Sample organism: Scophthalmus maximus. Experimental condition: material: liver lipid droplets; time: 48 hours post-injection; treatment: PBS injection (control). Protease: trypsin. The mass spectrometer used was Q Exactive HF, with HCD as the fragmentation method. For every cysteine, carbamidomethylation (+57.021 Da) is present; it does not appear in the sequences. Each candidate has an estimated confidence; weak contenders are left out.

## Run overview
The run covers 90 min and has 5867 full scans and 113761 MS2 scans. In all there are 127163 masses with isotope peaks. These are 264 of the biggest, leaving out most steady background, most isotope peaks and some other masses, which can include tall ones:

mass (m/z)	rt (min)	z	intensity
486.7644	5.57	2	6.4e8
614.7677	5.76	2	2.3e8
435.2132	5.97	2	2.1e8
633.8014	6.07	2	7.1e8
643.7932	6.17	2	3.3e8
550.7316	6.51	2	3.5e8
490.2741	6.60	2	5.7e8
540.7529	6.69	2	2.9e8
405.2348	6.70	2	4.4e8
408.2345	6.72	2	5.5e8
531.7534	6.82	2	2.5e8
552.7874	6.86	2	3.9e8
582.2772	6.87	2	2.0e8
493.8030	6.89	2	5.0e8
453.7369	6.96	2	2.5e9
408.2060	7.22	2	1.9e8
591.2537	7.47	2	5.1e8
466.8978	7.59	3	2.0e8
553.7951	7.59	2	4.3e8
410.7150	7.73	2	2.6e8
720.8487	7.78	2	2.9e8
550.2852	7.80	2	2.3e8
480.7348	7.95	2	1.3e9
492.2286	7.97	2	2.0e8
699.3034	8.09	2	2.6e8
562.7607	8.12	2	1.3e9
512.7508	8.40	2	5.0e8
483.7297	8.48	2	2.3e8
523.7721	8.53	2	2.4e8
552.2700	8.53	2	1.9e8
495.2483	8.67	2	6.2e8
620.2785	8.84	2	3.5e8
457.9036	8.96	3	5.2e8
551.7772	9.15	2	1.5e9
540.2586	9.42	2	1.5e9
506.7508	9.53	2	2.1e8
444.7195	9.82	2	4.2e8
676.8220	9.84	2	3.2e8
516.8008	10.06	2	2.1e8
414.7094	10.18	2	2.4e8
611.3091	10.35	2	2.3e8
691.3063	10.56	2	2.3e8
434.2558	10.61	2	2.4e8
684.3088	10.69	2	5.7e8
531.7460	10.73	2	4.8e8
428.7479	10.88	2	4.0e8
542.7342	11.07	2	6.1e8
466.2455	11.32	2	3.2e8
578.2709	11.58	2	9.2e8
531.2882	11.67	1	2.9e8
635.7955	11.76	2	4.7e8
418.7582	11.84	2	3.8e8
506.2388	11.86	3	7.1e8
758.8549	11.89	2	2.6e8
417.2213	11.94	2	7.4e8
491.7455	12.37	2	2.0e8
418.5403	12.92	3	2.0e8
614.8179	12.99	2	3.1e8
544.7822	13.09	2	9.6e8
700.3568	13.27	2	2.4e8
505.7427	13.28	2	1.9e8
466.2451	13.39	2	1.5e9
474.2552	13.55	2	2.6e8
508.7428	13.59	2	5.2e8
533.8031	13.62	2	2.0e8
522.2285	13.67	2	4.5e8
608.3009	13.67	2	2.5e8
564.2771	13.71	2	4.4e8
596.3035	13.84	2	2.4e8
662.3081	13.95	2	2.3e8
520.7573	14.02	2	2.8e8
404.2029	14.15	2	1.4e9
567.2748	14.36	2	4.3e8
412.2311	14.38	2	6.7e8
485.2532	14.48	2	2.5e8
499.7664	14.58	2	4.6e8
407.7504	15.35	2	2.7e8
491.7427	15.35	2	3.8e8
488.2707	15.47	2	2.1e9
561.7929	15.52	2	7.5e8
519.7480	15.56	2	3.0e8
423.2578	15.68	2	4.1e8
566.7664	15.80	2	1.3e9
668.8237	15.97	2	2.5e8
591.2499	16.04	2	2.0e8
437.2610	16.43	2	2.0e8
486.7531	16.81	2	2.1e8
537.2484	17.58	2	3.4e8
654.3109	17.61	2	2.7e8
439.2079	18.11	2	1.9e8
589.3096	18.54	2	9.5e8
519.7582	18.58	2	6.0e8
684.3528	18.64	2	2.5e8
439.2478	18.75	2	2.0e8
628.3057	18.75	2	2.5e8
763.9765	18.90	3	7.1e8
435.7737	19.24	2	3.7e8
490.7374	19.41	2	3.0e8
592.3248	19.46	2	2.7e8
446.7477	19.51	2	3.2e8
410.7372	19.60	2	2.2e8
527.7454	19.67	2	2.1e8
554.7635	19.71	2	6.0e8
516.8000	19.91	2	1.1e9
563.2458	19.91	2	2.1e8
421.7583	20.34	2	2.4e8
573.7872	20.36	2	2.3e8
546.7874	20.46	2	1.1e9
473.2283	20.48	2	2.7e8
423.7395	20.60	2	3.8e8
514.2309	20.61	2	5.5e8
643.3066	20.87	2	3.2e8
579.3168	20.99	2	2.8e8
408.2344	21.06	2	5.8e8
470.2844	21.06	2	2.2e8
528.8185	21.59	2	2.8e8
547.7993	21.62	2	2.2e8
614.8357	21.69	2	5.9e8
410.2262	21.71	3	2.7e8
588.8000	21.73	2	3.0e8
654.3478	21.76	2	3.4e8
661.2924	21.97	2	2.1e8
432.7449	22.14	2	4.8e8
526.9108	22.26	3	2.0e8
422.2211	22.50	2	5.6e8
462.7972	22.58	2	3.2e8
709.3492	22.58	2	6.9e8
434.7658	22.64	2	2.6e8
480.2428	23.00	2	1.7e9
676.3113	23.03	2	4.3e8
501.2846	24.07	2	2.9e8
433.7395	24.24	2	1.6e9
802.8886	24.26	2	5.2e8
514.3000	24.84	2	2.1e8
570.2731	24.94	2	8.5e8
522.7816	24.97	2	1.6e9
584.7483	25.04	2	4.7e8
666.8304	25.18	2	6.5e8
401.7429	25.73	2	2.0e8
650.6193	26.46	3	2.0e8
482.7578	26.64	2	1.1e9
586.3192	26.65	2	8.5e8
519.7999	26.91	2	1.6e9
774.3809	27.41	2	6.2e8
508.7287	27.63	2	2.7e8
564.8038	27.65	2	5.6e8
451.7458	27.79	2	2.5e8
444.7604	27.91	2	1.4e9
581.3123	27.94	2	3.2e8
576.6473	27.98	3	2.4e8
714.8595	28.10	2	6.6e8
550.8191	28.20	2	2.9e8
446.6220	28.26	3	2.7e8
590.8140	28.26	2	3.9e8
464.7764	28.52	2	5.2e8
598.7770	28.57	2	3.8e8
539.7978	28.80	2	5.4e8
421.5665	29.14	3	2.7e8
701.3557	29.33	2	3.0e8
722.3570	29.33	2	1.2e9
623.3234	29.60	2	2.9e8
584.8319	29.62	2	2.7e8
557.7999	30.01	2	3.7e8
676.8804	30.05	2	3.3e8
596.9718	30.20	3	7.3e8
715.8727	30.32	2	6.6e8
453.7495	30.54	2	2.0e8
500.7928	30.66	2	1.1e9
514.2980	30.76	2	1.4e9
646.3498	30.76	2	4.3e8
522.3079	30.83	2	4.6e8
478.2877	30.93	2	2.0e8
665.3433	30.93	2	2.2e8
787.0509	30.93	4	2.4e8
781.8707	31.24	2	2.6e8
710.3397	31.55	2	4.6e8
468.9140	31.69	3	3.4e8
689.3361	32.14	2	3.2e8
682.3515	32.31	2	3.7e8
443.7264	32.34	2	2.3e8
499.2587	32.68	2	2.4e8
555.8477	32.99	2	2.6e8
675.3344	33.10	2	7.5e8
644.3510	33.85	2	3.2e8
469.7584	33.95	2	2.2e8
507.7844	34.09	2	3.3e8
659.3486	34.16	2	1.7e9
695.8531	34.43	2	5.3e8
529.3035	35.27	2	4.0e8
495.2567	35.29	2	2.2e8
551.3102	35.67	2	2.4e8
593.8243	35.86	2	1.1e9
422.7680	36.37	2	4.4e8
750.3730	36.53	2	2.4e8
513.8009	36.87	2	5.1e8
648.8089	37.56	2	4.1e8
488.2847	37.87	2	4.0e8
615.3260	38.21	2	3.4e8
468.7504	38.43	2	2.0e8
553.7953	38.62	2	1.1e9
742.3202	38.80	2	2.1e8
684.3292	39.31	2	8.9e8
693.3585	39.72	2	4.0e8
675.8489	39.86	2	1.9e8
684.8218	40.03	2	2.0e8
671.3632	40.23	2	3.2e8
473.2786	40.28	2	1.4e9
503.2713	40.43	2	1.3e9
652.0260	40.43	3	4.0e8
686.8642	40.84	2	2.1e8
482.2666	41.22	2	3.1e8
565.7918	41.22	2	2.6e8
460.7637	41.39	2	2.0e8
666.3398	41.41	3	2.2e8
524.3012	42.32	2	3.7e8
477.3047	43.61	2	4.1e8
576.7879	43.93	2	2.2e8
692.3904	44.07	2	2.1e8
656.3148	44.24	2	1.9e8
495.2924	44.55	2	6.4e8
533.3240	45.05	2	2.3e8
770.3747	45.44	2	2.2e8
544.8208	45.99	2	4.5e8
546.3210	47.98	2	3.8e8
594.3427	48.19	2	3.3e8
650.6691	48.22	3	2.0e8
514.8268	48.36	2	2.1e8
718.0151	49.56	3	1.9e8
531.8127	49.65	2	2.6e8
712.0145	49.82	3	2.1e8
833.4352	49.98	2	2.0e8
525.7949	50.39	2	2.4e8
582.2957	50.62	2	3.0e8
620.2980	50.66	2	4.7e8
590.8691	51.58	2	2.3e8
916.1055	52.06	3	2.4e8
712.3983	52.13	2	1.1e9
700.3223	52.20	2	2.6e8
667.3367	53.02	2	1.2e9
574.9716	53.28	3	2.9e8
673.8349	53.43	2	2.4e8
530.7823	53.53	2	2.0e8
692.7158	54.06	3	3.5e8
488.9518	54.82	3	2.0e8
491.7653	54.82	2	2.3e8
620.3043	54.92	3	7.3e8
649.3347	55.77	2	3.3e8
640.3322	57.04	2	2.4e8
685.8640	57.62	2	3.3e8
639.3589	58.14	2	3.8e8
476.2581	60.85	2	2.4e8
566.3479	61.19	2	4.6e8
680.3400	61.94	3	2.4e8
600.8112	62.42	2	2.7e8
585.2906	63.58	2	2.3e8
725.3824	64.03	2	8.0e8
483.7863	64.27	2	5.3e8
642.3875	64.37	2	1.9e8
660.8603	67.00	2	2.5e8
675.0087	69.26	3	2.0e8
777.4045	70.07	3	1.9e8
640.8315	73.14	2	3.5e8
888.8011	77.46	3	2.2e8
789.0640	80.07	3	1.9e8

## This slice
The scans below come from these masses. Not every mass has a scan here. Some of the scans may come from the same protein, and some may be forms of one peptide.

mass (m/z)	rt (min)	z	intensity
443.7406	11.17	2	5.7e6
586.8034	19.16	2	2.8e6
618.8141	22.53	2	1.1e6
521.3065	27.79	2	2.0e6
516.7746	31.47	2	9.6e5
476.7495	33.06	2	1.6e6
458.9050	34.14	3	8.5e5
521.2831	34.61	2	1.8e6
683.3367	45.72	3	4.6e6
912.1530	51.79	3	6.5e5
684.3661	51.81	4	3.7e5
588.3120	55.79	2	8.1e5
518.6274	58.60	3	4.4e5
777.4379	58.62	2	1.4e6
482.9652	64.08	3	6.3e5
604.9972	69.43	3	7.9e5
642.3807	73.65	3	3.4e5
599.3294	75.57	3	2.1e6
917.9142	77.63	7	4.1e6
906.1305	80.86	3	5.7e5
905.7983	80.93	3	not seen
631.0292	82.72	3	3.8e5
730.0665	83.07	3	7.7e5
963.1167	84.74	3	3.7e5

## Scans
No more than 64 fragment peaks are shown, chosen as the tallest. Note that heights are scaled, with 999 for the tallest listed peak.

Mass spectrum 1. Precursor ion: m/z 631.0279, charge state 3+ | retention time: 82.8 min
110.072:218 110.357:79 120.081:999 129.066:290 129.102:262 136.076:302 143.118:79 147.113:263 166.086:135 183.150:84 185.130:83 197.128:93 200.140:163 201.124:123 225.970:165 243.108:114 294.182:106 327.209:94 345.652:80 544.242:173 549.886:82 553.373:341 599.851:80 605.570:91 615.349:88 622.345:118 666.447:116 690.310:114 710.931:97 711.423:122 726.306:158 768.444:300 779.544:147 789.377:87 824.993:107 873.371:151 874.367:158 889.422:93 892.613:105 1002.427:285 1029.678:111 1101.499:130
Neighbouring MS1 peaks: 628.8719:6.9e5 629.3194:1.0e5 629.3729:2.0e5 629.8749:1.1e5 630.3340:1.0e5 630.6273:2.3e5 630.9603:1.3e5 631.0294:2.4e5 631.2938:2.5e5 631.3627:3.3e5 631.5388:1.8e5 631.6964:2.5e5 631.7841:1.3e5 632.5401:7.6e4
Peptide call: GANLDDYLHLLLPPIVK [99%]
From: Serine/threonine-protein kinase TOR (SMAX5B_002620, A0A2U9BYQ3)
Annotated peaks:
Imm-H: 110.072
b2: 129.066
y1-18: 129.102
Imm-Y: 136.076
y1: 147.113
b3: 243.108
y5: 553.373
y6: 666.447
y12^2+: 710.931
y13^2+: 768.444
y7: 779.544
y14^2+: 824.993
y8: 892.613
y9: 1029.678

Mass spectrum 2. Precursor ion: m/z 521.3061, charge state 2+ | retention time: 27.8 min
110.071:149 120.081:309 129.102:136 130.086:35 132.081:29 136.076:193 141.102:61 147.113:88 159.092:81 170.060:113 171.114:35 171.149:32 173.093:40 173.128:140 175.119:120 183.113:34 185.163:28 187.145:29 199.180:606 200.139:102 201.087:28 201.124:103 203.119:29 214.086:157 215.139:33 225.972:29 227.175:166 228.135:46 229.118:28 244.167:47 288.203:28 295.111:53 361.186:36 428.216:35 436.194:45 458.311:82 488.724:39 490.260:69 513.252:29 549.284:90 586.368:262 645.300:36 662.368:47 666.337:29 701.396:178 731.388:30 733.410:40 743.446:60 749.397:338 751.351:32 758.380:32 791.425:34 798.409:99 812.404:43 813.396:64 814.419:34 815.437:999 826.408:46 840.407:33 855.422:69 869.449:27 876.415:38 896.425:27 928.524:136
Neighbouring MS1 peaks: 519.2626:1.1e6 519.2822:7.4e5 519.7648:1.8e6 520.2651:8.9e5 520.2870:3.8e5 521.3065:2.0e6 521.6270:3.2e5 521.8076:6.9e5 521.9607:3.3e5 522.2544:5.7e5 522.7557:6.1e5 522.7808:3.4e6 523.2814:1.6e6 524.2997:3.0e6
Peptide call: IINDGAGILR [99%]
From: protein-serine/threonine phosphatase (ppp3ccb, A0A8D3E1N7)
Annotated peaks:
GI internal: 171.114
y1: 175.119
a2: 199.180
IN-28 internal: 200.139
b2: 227.175
IN internal: 228.135
y2: 288.203
y4: 458.311
y6: 586.368
y7: 701.396
y8-17: 798.409
y8: 815.437
y9: 928.524
Probably mixed in: FM[Oxidation]SILCTR [z=2] - b2 295.111, y3 436.194, y4 549.284, y5 662.368, y6 749.397

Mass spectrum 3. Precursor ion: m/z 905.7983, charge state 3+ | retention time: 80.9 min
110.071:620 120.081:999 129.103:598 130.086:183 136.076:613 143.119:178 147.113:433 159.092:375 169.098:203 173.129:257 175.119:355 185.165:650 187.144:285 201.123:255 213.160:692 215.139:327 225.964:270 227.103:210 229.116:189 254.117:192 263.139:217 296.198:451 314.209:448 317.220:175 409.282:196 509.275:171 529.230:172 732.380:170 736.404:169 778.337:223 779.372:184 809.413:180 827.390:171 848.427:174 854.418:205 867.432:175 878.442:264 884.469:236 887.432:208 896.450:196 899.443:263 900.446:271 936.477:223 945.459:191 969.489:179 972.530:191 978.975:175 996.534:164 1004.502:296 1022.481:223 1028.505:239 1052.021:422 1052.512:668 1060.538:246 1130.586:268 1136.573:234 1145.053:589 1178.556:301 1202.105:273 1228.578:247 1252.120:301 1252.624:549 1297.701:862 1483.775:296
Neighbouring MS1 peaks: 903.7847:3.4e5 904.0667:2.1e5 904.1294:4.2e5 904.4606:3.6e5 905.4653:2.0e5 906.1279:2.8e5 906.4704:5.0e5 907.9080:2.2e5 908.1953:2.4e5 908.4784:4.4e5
Peptide call: VLTLWFDYGHWPEVNEALVEGIK [90%]
From: Serine/threonine-protein kinase TOR (SMAX5B_002620, A0A2U9BYQ3)
Annotated peaks:
Imm-H: 110.071
Imm-F: 120.081
y1-18: 129.103
y1-17: 130.086
Imm-Y: 136.076
y1: 147.113
Imm-W: 159.092
a2: 185.165
LT-28 internal: 187.144
EV-28 internal: 201.123
b2: 213.160
LT internal: 215.139
PE internal: 227.103
EV internal: 229.116
b3-18: 296.198
b3: 314.209
y3: 317.220
b4-18: 409.282
y17-18^2+: 969.489
y9: 972.530
y18^2+: 1052.021
y19^2+: 1145.053
y21^2+: 1252.120
y21^2+ M+1: 1252.624
y12: 1297.701
y13: 1483.775

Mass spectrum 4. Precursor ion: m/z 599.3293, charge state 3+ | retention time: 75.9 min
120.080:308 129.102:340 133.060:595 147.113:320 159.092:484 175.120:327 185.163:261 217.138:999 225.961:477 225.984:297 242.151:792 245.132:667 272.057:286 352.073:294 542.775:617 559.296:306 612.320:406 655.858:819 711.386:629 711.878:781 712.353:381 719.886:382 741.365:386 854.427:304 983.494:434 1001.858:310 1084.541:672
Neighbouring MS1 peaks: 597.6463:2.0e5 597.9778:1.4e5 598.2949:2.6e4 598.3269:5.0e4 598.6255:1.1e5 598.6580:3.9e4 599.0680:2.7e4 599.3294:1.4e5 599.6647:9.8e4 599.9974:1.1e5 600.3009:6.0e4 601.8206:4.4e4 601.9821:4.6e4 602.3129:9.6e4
Peptide call: MLIQILTELEHSGVGR [99%]
From: Serine/threonine-protein kinase TOR (SMAX5B_002620, A0A2U9BYQ3)
Annotated peaks:
y1: 175.120
a2: 217.138
IQ internal: 242.151
b2: 245.132
y10^2+: 542.775
y6: 612.320
y12^2+: 655.858
y13^2+: 719.886
y7: 741.365
y9: 983.494
y10: 1084.541

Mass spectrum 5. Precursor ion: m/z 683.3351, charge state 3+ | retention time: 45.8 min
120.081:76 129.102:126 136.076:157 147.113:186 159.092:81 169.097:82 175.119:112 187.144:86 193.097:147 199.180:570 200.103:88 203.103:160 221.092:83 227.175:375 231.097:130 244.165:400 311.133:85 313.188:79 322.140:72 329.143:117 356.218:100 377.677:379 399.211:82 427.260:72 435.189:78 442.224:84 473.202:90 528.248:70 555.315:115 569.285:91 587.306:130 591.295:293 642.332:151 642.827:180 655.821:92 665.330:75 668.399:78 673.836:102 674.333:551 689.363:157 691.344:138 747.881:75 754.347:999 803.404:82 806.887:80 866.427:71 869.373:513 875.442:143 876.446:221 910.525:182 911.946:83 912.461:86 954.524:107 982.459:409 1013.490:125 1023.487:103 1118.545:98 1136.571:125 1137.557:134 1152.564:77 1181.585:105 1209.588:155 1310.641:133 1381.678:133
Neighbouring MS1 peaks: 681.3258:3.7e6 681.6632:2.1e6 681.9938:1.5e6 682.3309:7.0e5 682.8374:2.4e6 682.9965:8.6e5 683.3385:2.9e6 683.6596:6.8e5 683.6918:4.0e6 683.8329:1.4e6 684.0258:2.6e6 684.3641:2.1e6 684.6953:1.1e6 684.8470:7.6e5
Peptide call: GYTLAEEEEDPLIFQHR as its M+1 isotope [65%]
From: Serine/threonine-protein kinase TOR (SMAX5B_002620, A0A2U9BYQ3), if the peptide is right
Annotated peaks:
Imm-F: 120.081
Imm-Y: 136.076
y1: 175.119
a2: 193.097
b2: 221.092
b3: 322.140
y9-17^2+: 569.285
y4: 587.306
y10^2+: 642.332
y10^2+ M+1: 642.827
y13^2+: 806.887
y7: 910.525
y9-18: 1136.571
y9-17: 1137.557

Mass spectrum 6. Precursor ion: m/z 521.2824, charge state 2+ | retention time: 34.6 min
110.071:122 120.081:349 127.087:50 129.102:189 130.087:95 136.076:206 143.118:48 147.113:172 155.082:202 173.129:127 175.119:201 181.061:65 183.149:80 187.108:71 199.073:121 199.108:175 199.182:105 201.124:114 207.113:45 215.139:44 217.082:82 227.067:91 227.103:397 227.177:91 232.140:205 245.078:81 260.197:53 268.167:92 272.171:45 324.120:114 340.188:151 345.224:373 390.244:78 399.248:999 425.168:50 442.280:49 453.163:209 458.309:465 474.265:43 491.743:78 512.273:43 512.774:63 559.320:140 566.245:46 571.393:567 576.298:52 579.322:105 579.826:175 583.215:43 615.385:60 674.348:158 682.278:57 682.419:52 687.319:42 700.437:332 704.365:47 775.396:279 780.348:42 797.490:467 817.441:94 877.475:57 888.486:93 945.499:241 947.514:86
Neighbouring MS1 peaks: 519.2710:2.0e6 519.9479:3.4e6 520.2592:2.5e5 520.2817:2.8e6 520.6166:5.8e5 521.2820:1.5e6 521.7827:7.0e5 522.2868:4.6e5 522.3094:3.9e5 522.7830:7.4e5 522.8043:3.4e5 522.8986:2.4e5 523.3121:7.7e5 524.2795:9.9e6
Peptide call: EDPELILGR [99%]
From: Serine/threonine-protein kinase TOR (SMAX5B_002620, A0A2U9BYQ3)
Annotated peaks:
y1: 175.119
PE-28 internal: 199.108
LI-28 internal: 199.182
a2: 217.082
b2-18: 227.067
PE internal: 227.103
LI internal: 227.177
y2: 232.140
b2: 245.078
b3-18: 324.120
PEL internal: 340.188
y3: 345.224
y7-18^2+: 390.244
y7^2+: 399.248
b4-18: 453.163
y4: 458.309
parent-18^2+: 512.273
parent-17^2+: 512.774
b5-18: 566.245
y5: 571.393
y6-18: 682.419
y6: 700.437
y7: 797.490

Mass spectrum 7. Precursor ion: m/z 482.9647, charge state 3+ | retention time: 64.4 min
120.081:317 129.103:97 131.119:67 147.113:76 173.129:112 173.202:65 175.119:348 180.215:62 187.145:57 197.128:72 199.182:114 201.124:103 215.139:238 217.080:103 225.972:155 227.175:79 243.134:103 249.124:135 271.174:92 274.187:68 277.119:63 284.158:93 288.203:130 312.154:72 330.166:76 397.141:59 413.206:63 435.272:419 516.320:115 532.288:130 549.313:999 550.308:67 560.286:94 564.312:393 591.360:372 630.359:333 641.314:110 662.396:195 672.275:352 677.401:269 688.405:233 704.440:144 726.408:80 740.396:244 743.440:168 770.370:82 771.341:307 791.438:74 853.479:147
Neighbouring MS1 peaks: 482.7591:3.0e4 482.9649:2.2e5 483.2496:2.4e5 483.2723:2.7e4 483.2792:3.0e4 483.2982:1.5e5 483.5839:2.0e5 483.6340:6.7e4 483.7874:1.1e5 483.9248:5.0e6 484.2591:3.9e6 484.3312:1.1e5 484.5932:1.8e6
Peptide call: VHGALLILNELVR [99%]
From: Serine/threonine-protein kinase TOR (SMAX5B_002620, A0A2U9BYQ3)
Annotated peaks:
y1: 175.119
y2: 274.187
y4: 516.320
b6: 591.360
y5: 630.359
b7: 704.440
y6-17: 726.408
y6: 743.440
Probably mixed in: LESLTDEINFLR [z=3] - b2 243.134, y2 288.203, b3 330.166, y3 435.272, y4 549.313, y5 662.396, y6 791.438

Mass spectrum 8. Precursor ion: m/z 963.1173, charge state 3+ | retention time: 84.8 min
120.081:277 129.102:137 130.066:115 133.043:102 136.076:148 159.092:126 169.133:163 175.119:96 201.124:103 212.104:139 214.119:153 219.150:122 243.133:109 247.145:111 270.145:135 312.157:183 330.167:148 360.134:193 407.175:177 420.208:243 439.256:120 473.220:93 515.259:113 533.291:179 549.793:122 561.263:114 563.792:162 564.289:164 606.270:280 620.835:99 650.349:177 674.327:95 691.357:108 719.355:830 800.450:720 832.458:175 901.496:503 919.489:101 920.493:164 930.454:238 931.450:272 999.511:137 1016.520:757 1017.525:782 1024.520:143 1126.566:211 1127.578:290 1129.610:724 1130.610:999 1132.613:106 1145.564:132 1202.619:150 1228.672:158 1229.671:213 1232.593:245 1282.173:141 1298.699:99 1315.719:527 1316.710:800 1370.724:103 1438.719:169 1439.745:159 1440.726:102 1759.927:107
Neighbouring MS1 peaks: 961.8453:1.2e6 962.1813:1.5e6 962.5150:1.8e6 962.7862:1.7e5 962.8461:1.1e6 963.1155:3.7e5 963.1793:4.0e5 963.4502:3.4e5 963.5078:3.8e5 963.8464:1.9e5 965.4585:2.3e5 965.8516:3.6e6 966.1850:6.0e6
Peptide call: DLFNAAFLSCWSELSEDQQDELIR as its M+1 isotope [60%]
From: Serine/threonine-protein kinase TOR (SMAX5B_002620, A0A2U9BYQ3), if the peptide is right
Annotated peaks:
Imm-F: 120.081
Imm-C(cam): 133.043
Imm-W: 159.092
y1: 175.119
a2: 201.124
b5: 561.263
y9-18^2+: 564.289
y7: 901.496
y8: 1016.520
y8 M+1: 1017.525
y9: 1145.564
y10: 1232.593

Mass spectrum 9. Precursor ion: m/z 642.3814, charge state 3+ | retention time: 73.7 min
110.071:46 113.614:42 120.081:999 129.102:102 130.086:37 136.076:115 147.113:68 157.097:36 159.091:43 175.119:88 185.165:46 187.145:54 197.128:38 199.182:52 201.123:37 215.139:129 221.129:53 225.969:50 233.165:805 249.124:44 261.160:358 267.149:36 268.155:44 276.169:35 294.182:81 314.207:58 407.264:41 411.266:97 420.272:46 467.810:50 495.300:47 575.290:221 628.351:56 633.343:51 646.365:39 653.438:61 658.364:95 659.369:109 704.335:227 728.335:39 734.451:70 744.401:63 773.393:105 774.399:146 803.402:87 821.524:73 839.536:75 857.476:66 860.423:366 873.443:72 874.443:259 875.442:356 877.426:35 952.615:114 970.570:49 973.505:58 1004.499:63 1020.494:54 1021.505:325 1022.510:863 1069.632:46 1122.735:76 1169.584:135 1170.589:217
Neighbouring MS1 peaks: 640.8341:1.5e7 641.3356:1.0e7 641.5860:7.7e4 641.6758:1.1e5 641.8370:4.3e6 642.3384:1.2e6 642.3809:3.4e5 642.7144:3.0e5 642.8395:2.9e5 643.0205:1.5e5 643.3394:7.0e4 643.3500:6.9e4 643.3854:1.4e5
Peptide call: KGGILAIVSLIGVEGGNATR [90%]
From: Serine/threonine-protein kinase TOR (SMAX5B_002620, A0A2U9BYQ3)
Annotated peaks:
y1: 175.119
y2: 276.169
b9-18^2+: 411.266
b9^2+: 420.272
b10-18^2+: 467.810
y6: 575.290
b7: 653.438
y7: 704.335
y8: 803.402
b9-18: 821.524
b9: 839.536
y9: 860.423
b10: 952.615
y10: 973.505
b12: 1122.735

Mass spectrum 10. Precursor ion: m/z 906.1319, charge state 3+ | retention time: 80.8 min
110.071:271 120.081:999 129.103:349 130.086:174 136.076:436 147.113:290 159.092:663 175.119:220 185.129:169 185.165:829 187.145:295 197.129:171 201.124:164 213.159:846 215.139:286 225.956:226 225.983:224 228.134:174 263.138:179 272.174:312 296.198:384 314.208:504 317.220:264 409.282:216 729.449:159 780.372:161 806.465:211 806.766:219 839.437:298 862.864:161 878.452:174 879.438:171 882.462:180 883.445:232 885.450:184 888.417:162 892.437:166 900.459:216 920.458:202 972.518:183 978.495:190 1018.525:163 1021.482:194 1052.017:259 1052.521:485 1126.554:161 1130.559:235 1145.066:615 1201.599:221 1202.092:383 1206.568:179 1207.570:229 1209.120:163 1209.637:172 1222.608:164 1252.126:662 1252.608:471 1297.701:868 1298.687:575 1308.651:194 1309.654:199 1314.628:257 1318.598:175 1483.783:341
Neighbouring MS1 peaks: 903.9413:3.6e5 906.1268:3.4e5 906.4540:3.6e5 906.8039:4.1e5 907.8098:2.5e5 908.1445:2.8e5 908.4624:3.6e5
Peptide call: VLTLWFDYGHWPEVNEALVEGIK as its M+1 isotope [99%]
From: Serine/threonine-protein kinase TOR (SMAX5B_002620, A0A2U9BYQ3)
Annotated peaks:
Imm-H: 110.071
Imm-F: 120.081
y1-18: 129.103
y1-17: 130.086
Imm-Y: 136.076
y1: 147.113
Imm-W: 159.092
AL internal: 185.129
a2: 185.165
LT-28 internal: 187.145
LT-18 internal: 197.129
b2: 213.159
LT internal: 215.139
b3-18: 296.198
b3: 314.208
y3: 317.220
b4-18: 409.282
y7: 729.449
y15^2+: 839.437
b15-18^2+: 920.458
y17^2+: 978.495
y18^2+: 1052.017
y18^2+ M+1: 1052.521
b19-18^2+: 1126.554
y19^2+: 1145.066
y20^2+: 1201.599
y20^2+ M+1: 1202.092
y21^2+: 1252.126
y12: 1297.701
y22^2+: 1308.651
y13: 1483.783

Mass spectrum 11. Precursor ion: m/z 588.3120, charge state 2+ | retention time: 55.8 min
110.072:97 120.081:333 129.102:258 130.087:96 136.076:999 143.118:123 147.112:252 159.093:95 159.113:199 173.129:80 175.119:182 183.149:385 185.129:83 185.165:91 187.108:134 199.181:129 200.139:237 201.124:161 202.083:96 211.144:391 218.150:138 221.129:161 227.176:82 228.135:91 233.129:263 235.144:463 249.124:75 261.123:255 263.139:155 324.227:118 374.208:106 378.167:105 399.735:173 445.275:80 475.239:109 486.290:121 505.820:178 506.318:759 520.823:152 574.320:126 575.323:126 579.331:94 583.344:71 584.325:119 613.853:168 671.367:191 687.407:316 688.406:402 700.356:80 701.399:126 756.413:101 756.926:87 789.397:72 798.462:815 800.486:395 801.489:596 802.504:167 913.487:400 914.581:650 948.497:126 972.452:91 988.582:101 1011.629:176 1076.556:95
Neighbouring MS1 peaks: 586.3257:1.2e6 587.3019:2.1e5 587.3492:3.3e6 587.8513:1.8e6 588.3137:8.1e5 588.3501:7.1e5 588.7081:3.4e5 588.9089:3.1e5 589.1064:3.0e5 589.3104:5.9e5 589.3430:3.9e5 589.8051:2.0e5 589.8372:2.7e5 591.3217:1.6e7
Peptide call: VYDPLLNWR [98%]
From: Serine/threonine-protein kinase TOR (SMAX5B_002620, A0A2U9BYQ3)
Annotated peaks:
Imm-Y: 136.076
Imm-W: 159.093
y1: 175.119
a2: 235.144
b2: 263.139
PLL internal: 324.227
b3: 378.167
y6^2+: 399.735
y3: 475.239
y6: 798.462
y7: 913.487
y8: 1076.556

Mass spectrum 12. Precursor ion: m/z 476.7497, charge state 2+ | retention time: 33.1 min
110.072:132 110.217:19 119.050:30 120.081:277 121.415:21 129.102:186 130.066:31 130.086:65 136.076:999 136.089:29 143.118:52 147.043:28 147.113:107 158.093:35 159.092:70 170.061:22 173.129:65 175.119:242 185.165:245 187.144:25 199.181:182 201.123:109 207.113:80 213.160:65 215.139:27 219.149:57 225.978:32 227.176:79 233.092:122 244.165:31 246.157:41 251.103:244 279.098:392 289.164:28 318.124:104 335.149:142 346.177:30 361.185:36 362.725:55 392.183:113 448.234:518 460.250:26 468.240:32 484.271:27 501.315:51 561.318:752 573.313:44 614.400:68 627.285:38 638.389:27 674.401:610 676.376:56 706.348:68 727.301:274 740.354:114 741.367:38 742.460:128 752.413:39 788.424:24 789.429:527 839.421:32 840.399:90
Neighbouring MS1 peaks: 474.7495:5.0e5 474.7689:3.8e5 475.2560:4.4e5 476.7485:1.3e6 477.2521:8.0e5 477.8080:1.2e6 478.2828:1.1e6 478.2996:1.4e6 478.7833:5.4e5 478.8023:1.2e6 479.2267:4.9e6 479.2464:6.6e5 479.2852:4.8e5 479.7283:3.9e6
Peptide call: YDILICR [99%]
From: Serine/threonine-protein kinase TOR (SMAX5B_002620, A0A2U9BYQ3)
Annotated peaks:
Imm-Y: 136.076
y1-17: 158.093
y1: 175.119
IL-28 internal: 199.181
IL internal: 227.176
a2: 251.103
b2: 279.098
y2-17: 318.124
y2: 335.149
b3: 392.183
y3: 448.234
parent-17^2+: 468.240
y4: 561.318
y5: 674.401
y6: 789.429

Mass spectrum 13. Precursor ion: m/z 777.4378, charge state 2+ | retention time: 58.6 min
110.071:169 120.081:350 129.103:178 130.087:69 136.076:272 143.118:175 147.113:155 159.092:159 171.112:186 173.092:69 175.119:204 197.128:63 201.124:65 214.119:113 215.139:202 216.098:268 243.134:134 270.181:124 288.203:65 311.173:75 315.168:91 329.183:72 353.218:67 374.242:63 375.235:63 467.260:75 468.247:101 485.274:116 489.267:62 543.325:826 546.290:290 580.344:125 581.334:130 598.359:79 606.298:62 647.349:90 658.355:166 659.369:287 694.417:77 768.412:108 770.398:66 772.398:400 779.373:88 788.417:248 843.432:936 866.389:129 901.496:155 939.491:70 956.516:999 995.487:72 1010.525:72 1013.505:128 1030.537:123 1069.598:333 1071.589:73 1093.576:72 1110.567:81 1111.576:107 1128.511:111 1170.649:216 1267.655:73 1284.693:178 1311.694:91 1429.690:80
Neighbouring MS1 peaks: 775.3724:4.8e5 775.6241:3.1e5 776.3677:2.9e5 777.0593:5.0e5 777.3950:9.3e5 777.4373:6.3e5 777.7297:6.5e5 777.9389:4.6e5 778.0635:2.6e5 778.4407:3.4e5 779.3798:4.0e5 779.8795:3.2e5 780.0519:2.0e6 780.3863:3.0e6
Peptide call: GLVNTLLANDPASLR [99%]
From: Serine/threonine-protein kinase TOR (SMAX5B_002620, A0A2U9BYQ3)
Annotated peaks:
a2: 143.118
b2: 171.112
y1: 175.119
TL-18 internal: 197.128
SL internal: 201.124
VN internal: 214.119
TL internal: 215.139
NT internal: 216.098
b3: 270.181
y2: 288.203
NTL-18 internal: 311.173
VNT internal: 315.168
NTL internal: 329.183
y3: 375.235
b5-18: 467.260
b5-17: 468.247
b5: 485.274
y5: 543.325
b6-18: 580.344
b6-17: 581.334
b6: 598.359
y6: 658.355
b7-17: 694.417
y7: 772.398
y8: 843.432
y9-17: 939.491
y9: 956.516
y10: 1069.598
y11: 1170.649
y12-17: 1267.655
y12: 1284.693

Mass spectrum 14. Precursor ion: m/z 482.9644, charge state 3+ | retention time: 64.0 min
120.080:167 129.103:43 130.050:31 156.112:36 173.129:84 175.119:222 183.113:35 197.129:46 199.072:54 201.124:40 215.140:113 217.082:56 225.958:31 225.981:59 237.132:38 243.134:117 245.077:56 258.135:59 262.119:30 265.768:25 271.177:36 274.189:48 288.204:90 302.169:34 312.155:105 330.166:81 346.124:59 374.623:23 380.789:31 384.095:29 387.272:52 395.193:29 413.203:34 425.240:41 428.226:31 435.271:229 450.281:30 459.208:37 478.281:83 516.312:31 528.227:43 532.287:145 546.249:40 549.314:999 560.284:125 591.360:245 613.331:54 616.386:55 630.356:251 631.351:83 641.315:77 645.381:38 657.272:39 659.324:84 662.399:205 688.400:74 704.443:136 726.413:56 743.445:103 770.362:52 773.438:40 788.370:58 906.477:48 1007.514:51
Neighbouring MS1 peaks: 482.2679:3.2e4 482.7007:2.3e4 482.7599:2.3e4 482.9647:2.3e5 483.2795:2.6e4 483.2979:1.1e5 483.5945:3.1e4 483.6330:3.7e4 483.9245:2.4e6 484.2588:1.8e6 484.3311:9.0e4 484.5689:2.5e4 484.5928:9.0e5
The same precursor as scan 7 and at about the same time. The peaks in common include scan 7's b6, b7, y1, y2, y4, y5 and y6.
Peptide call: VHGALLILNELVR [99%]
From: Serine/threonine-protein kinase TOR (SMAX5B_002620, A0A2U9BYQ3)
Annotated peaks:
y1: 175.119
b2: 237.132
y2: 274.189
y3: 387.272
a5: 450.281
b5: 478.281
y4: 516.312
b6: 591.360
y5-17: 613.331
y5: 630.356
b7: 704.443
y6-17: 726.413
y6: 743.445
Probably mixed in: LESLTDEINFLR [z=3] - b2 243.134, y2 288.204, b3 330.166, y3 435.271, y4 549.314, b6 659.324, y5 662.399, b7 788.370, y8 1007.514

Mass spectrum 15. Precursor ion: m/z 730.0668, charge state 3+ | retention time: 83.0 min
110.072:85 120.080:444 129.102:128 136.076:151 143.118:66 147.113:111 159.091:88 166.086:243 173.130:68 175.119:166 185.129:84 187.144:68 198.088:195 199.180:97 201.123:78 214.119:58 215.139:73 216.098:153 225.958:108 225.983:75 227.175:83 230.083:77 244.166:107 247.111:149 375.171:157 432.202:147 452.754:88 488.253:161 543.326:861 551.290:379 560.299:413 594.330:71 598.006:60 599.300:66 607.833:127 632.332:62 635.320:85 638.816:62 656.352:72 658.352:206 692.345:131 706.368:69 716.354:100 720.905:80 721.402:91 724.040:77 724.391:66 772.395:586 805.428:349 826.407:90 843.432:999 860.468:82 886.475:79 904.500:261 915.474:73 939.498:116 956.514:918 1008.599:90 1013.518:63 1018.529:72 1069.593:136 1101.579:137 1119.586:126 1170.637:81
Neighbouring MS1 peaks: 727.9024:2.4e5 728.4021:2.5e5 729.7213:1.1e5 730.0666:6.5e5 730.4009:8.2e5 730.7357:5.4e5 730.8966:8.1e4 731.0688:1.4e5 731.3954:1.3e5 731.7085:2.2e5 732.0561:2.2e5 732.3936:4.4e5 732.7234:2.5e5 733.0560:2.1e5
Compared with scan 13, this peptide measures about 634.32 Da heavier. Recurring here: scan 13's y1, y5, y6, y7, y8, y9, y10 and y11. Moved by the same mass: that scan's b2 to 805.428 (b7 here), b3 to 904.500 (b8 here), b5 to 1119.586 (b10 here).
Peptide call: VM[Oxidation]QLFGLVNTLLANDPASLR [99%]
From: Serine/threonine-protein kinase TOR (SMAX5B_002620, A0A2U9BYQ3)
Annotated peaks:
Imm-F: 120.080
SL-28 internal: 173.130
y1: 175.119
LA internal: 185.129
TL-28 internal: 187.144
NT-18 internal: 198.088
LL-28 internal: 199.180
SL internal: 201.123
VN internal: 214.119
TL internal: 215.139
NT internal: 216.098
LL internal: 227.175
b2: 247.111
b3: 375.171
b4: 488.253
y5: 543.326
b5: 635.320
y6: 658.352
b6: 692.345
parent-17^3+: 724.391
y7: 772.395
b7: 805.428
y8-17: 826.407
y8: 843.432
b8: 904.500
y9-17: 939.498
y9: 956.514
b9: 1018.529
y10: 1069.593
b10-18: 1101.579
b10: 1119.586
y11: 1170.637

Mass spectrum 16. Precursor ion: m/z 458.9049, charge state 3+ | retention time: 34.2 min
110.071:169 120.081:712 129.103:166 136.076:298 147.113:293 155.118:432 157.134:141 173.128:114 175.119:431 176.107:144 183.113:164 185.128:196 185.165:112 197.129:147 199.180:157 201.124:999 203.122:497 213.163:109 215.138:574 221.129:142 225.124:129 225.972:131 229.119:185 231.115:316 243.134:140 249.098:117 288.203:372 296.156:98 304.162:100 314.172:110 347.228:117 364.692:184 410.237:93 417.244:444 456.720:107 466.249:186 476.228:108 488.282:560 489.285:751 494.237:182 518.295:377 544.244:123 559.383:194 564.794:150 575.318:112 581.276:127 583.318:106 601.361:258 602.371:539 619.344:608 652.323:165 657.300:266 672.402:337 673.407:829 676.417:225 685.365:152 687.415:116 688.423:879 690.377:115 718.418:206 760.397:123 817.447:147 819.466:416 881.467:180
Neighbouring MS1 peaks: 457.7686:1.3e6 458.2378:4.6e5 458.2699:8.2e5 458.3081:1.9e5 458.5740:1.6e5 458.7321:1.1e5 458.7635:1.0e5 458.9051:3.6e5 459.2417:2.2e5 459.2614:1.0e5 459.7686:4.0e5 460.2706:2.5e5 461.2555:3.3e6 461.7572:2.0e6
Peptide call: DLQHYVTTELR [99%]
From: Serine/threonine-protein kinase TOR (SMAX5B_002620, A0A2U9BYQ3)
Annotated peaks:
Imm-H: 110.071
Imm-Y: 136.076
y1: 175.119
a2: 201.124
b2: 229.119
y2: 288.203
y3: 417.244
b4-18: 476.228
b4: 494.237
y4: 518.295
y9-18^2+: 564.794
y5: 619.344
b5: 657.300
y6: 718.418
y7: 881.467
Probably mixed in: VMEVISIK [z=2] - y1 147.113, b2 231.115, y3 347.228, y5 559.383, y6 688.423, y7 819.466

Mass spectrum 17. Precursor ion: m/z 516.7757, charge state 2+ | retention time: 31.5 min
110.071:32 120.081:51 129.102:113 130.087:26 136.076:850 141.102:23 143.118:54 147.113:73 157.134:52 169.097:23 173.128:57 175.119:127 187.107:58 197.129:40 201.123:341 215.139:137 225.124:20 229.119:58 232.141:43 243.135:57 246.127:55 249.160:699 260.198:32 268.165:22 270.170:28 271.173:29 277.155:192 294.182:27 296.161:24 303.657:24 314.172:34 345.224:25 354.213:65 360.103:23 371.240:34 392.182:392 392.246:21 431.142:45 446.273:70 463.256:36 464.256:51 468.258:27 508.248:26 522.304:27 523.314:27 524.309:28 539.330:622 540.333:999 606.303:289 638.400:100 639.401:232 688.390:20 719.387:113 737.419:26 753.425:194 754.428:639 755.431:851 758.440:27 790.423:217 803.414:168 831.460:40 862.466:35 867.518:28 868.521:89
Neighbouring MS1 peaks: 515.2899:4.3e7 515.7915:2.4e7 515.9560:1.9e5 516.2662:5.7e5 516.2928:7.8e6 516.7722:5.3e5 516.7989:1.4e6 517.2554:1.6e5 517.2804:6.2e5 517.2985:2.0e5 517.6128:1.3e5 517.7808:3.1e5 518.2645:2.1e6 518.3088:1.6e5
Peptide call: ELAICTIGR [90%]
From: Serine/threonine-protein kinase TOR (SMAX5B_002620, A0A2U9BYQ3)
Annotated peaks:
y1: 175.119
a2: 215.139
b2-18: 225.124
y2: 232.141
b2: 243.135
b3-18: 296.161
y5^2+: 303.657
b3: 314.172
y3: 345.224
y4: 446.273
y5: 606.303
y6: 719.387
y7: 790.423
Probably mixed in: YIDVPAPVR [z=2] - b2 277.155, y3 371.240, b3 392.182, y5 539.330, y6 638.400, y7 753.425

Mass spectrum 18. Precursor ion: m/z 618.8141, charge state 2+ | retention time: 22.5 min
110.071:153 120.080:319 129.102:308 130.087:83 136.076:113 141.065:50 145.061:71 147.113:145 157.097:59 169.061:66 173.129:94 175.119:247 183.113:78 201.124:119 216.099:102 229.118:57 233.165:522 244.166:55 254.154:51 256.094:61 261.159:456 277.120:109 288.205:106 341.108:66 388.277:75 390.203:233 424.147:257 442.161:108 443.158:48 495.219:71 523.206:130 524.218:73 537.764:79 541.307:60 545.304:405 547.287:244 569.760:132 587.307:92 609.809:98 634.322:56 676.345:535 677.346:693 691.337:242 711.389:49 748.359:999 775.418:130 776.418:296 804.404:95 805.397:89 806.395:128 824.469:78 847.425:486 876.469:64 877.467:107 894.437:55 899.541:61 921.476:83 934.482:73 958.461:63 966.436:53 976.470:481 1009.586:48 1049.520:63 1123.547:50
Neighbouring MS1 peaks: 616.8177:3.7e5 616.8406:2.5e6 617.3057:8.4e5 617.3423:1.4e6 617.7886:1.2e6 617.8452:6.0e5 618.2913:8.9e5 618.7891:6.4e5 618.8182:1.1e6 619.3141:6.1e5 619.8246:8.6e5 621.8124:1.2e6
Peptide call: LFEVGGSPSSTR [99%]
From: protein-serine/threonine phosphatase (ppp3ccb, A0A8D3E1N7)
Annotated peaks:
Imm-F: 120.080
VG-28 internal: 129.102
GS internal: 145.061
VG internal: 157.097
y1: 175.119
EV-28 internal: 201.124
EV internal: 229.118
a2: 233.165
b2: 261.159
FE internal: 277.120
b3: 390.203
y5: 547.287
parent-18^2+: 609.809
y6: 634.322
y7: 691.337
y8: 748.359
y9: 847.425
y10-18: 958.461
y10: 976.470
y11: 1123.547

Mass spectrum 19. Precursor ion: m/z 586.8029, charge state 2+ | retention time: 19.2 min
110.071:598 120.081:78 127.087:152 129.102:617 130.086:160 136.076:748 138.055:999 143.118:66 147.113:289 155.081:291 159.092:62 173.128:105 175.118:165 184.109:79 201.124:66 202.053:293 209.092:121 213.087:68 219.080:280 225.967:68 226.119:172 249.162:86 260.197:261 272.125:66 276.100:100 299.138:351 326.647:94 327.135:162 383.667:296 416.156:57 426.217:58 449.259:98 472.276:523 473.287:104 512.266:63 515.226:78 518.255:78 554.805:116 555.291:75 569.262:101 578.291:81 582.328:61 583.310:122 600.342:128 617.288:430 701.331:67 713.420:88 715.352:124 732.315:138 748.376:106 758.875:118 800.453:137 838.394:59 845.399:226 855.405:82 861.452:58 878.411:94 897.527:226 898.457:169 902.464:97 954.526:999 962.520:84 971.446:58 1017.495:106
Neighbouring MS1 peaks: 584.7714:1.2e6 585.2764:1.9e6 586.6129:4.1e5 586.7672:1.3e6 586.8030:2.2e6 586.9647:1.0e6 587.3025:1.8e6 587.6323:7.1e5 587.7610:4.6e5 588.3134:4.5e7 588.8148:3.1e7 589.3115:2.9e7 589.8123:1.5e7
Peptide call: AM[Oxidation]GPSIQPDIK [99%]
From: Serine/threonine-protein kinase TOR (SMAX5B_002620, A0A2U9BYQ3)
Annotated peaks:
y1-18: 129.102
y1-17: 130.086
y1: 147.113
b2-64: 155.081
b2: 219.080
y2: 260.197
b3: 276.100
y8^2+: 449.259
y4: 472.276
parent-64^2+: 554.805
parent-17^2+: 578.291
y5-18: 582.328
y5-17: 583.310
y5: 600.342
b7: 701.331
y6: 713.420
y7: 800.453
y9: 954.526

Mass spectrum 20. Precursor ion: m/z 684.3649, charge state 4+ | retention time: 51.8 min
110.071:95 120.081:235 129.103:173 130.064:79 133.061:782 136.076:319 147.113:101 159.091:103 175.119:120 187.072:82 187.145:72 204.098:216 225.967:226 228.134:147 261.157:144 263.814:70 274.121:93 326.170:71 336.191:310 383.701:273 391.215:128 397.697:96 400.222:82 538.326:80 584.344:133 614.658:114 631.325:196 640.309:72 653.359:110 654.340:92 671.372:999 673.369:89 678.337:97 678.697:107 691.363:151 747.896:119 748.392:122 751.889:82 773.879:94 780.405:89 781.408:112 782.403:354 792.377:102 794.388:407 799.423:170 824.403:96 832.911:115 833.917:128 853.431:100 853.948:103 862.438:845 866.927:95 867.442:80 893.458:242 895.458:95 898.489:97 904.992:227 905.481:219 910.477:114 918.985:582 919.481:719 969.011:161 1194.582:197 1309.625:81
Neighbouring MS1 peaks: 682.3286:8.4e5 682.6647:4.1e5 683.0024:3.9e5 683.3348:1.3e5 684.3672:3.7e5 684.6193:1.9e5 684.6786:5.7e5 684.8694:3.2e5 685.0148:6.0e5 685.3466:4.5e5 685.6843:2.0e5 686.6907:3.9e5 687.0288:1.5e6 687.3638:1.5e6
Peptide call: KPGTTVPESIHSFIGDGLVQPEALNK [90%]
From: Serine/threonine-protein kinase TOR (SMAX5B_002620, A0A2U9BYQ3)
Annotated peaks:
Imm-H: 110.071
Imm-F: 120.081
y1-18: 129.103
y1: 147.113
VQ internal: 228.134
y2: 261.157
VPE internal: 326.170
y6^2+: 336.191
y7-18^2+: 391.215
y7^2+: 400.222
b6: 584.344
y6-18: 653.359
y6-17: 654.340
y6: 671.372
b13^2+: 691.363
b14^2+: 747.896
b14^2+ M+1: 748.392
y7-18: 781.408
y7-17: 782.403
y7: 799.423
b16^2+: 833.917
b17-18^2+: 853.431
y16-18^2+: 853.948
b17^2+: 862.438
y8: 898.489
b18-17^2+: 910.477
b18^2+: 918.985
y17^2+: 919.481

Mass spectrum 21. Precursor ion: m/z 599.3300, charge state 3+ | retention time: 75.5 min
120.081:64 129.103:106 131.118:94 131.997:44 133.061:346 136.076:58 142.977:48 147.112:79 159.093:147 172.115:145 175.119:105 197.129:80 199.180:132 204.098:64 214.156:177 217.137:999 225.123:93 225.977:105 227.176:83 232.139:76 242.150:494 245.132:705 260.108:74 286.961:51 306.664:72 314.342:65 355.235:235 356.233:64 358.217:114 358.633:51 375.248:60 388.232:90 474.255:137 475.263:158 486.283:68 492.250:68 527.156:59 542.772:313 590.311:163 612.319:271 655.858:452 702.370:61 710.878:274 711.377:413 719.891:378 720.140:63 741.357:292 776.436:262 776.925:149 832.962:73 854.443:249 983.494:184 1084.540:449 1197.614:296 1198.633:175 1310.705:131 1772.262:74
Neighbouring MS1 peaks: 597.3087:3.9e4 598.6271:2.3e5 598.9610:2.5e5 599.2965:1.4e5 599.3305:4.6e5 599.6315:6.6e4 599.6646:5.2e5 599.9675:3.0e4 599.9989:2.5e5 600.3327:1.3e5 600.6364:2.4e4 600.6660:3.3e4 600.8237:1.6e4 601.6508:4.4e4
The same precursor as scan 4 and at about the same time. The peaks in common include scan 4's y1, y6, y7, y9, y10, y10^2+, y12^2+ and y13^2+.
Peptide call: MLIQILTELEHSGVGR [99%]
From: Serine/threonine-protein kinase TOR (SMAX5B_002620, A0A2U9BYQ3)
Annotated peaks:
y1: 175.119
LI-28 internal: 199.180
IQ-28 internal: 214.156
a2: 217.137
LI internal: 227.176
y2: 232.139
IQ internal: 242.150
b2: 245.132
y6^2+: 306.664
LIQ internal: 355.235
b3: 358.217
y4: 388.232
y5: 475.263
b4: 486.283
y9^2+: 492.250
y10^2+: 542.772
y11-18^2+: 590.311
y6: 612.319
y12^2+: 655.858
y13-18^2+: 710.878
y13-17^2+: 711.377
y13^2+: 719.891
y7: 741.357
y14^2+: 776.436
y15^2+: 832.962
y8: 854.443
y9: 983.494
y10: 1084.540
y11: 1197.614
y12: 1310.705

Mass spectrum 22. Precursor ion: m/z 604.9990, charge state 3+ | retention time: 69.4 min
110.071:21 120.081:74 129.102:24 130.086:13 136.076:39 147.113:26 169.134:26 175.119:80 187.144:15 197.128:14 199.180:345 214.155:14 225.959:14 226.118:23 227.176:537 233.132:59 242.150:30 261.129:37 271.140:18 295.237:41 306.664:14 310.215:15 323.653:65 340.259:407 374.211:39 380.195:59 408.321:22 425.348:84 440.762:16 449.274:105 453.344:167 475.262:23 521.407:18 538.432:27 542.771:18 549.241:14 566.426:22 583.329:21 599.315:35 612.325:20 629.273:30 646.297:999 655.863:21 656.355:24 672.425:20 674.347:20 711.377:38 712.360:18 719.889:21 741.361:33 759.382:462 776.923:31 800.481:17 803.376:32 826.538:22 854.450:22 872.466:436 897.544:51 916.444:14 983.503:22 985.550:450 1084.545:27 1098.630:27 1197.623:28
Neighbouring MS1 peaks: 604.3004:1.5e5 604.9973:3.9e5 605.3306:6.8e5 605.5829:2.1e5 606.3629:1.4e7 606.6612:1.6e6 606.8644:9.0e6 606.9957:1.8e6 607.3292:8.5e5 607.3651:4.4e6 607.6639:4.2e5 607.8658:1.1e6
Peptide call: M[Oxidation]LIQILTELEHSGVGR as its M+1 isotope [90%]
From: Serine/threonine-protein kinase TOR (SMAX5B_002620, A0A2U9BYQ3)
Annotated peaks:
Imm-H: 110.071
y1: 175.119
b2-64: 197.128
a2: 233.132
b2: 261.129
y6^2+: 306.664
b3-64: 310.215
b3: 374.211
y5: 475.262
y10^2+: 542.771
parent-64^3+: 583.329
y11^2+: 599.315
y6: 612.325
y12^2+: 655.863
y13-17^2+: 711.377
y13^2+: 719.889
y7: 741.361
y8: 854.450
y9: 983.503
y10: 1084.545
y11: 1197.623

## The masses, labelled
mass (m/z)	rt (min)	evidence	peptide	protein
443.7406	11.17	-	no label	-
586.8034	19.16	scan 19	AM[Oxidation]GPSIQPDIK	Serine/threonine-protein kinase TOR (A0A2U9BYQ3)
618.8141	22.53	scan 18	LFEVGGSPSSTR	ppp3ccb
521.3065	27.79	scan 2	IINDGAGILR	ppp3ccb
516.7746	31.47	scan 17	ELAICTIGR	Serine/threonine-protein kinase TOR (A0A2U9BYQ3)
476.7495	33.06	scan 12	YDILICR	Serine/threonine-protein kinase TOR (A0A2U9BYQ3)
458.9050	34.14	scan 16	DLQHYVTTELR	Serine/threonine-protein kinase TOR (A0A2U9BYQ3)
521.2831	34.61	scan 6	EDPELILGR	Serine/threonine-protein kinase TOR (A0A2U9BYQ3)
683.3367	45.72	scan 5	GYTLAEEEEDPLIFQHR as its M+1 isotope (uncertain)	Serine/threonine-protein kinase TOR (A0A2U9BYQ3), if the peptide is right
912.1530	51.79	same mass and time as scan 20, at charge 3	KPGTTVPESIHSFIGDGLVQPEALNK	Serine/threonine-protein kinase TOR (A0A2U9BYQ3)
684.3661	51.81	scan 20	KPGTTVPESIHSFIGDGLVQPEALNK	Serine/threonine-protein kinase TOR (A0A2U9BYQ3)
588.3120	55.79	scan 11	VYDPLLNWR	Serine/threonine-protein kinase TOR (A0A2U9BYQ3)
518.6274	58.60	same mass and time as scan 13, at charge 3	GLVNTLLANDPASLR	Serine/threonine-protein kinase TOR (A0A2U9BYQ3)
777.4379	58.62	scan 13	GLVNTLLANDPASLR	Serine/threonine-protein kinase TOR (A0A2U9BYQ3)
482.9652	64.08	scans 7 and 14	VHGALLILNELVR	Serine/threonine-protein kinase TOR (A0A2U9BYQ3)
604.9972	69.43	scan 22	M[Oxidation]LIQILTELEHSGVGR as its M+1 isotope	Serine/threonine-protein kinase TOR (A0A2U9BYQ3)
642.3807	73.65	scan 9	KGGILAIVSLIGVEGGNATR	Serine/threonine-protein kinase TOR (A0A2U9BYQ3)
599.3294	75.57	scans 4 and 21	MLIQILTELEHSGVGR	Serine/threonine-protein kinase TOR (A0A2U9BYQ3)
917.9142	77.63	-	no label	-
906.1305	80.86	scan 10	VLTLWFDYGHWPEVNEALVEGIK as its M+1 isotope	Serine/threonine-protein kinase TOR (A0A2U9BYQ3)
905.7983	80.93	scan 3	VLTLWFDYGHWPEVNEALVEGIK	Serine/threonine-protein kinase TOR (A0A2U9BYQ3)
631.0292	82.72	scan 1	GANLDDYLHLLLPPIVK	Serine/threonine-protein kinase TOR (A0A2U9BYQ3)
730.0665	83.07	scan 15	VM[Oxidation]QLFGLVNTLLANDPASLR	Serine/threonine-protein kinase TOR (A0A2U9BYQ3)
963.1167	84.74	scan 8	DLFNAAFLSCWSELSEDQQDELIR as its M+1 isotope (uncertain)	Serine/threonine-protein kinase TOR (A0A2U9BYQ3), if the peptide is right

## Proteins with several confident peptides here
- Scans 1, 3, 4, 6, 7, 9, 10, 11, 12, 13, 14, 15, 16, 17, 19, 20, 21 and 22: 14 peptides of Serine/threonine-protein kinase TOR (SMAX5B_002620, A0A2U9BYQ3). These scans cover residues 32-42, 73-92, 250-262, 480-490, 695-703, 719-734, 1088-1104, 1193-1199, 1456-1464, 1901-1923, 2193-2212, 2417-2425 and 2465-2490 of its 2544 residues. Scans 5 and 8 may belong here too.
- Scans 2 and 18: 2 peptides of protein-serine/threonine phosphatase (ppp3ccb, A0A8D3E1N7). These scans cover residues 97-106 and 134-145 of its 524 residues.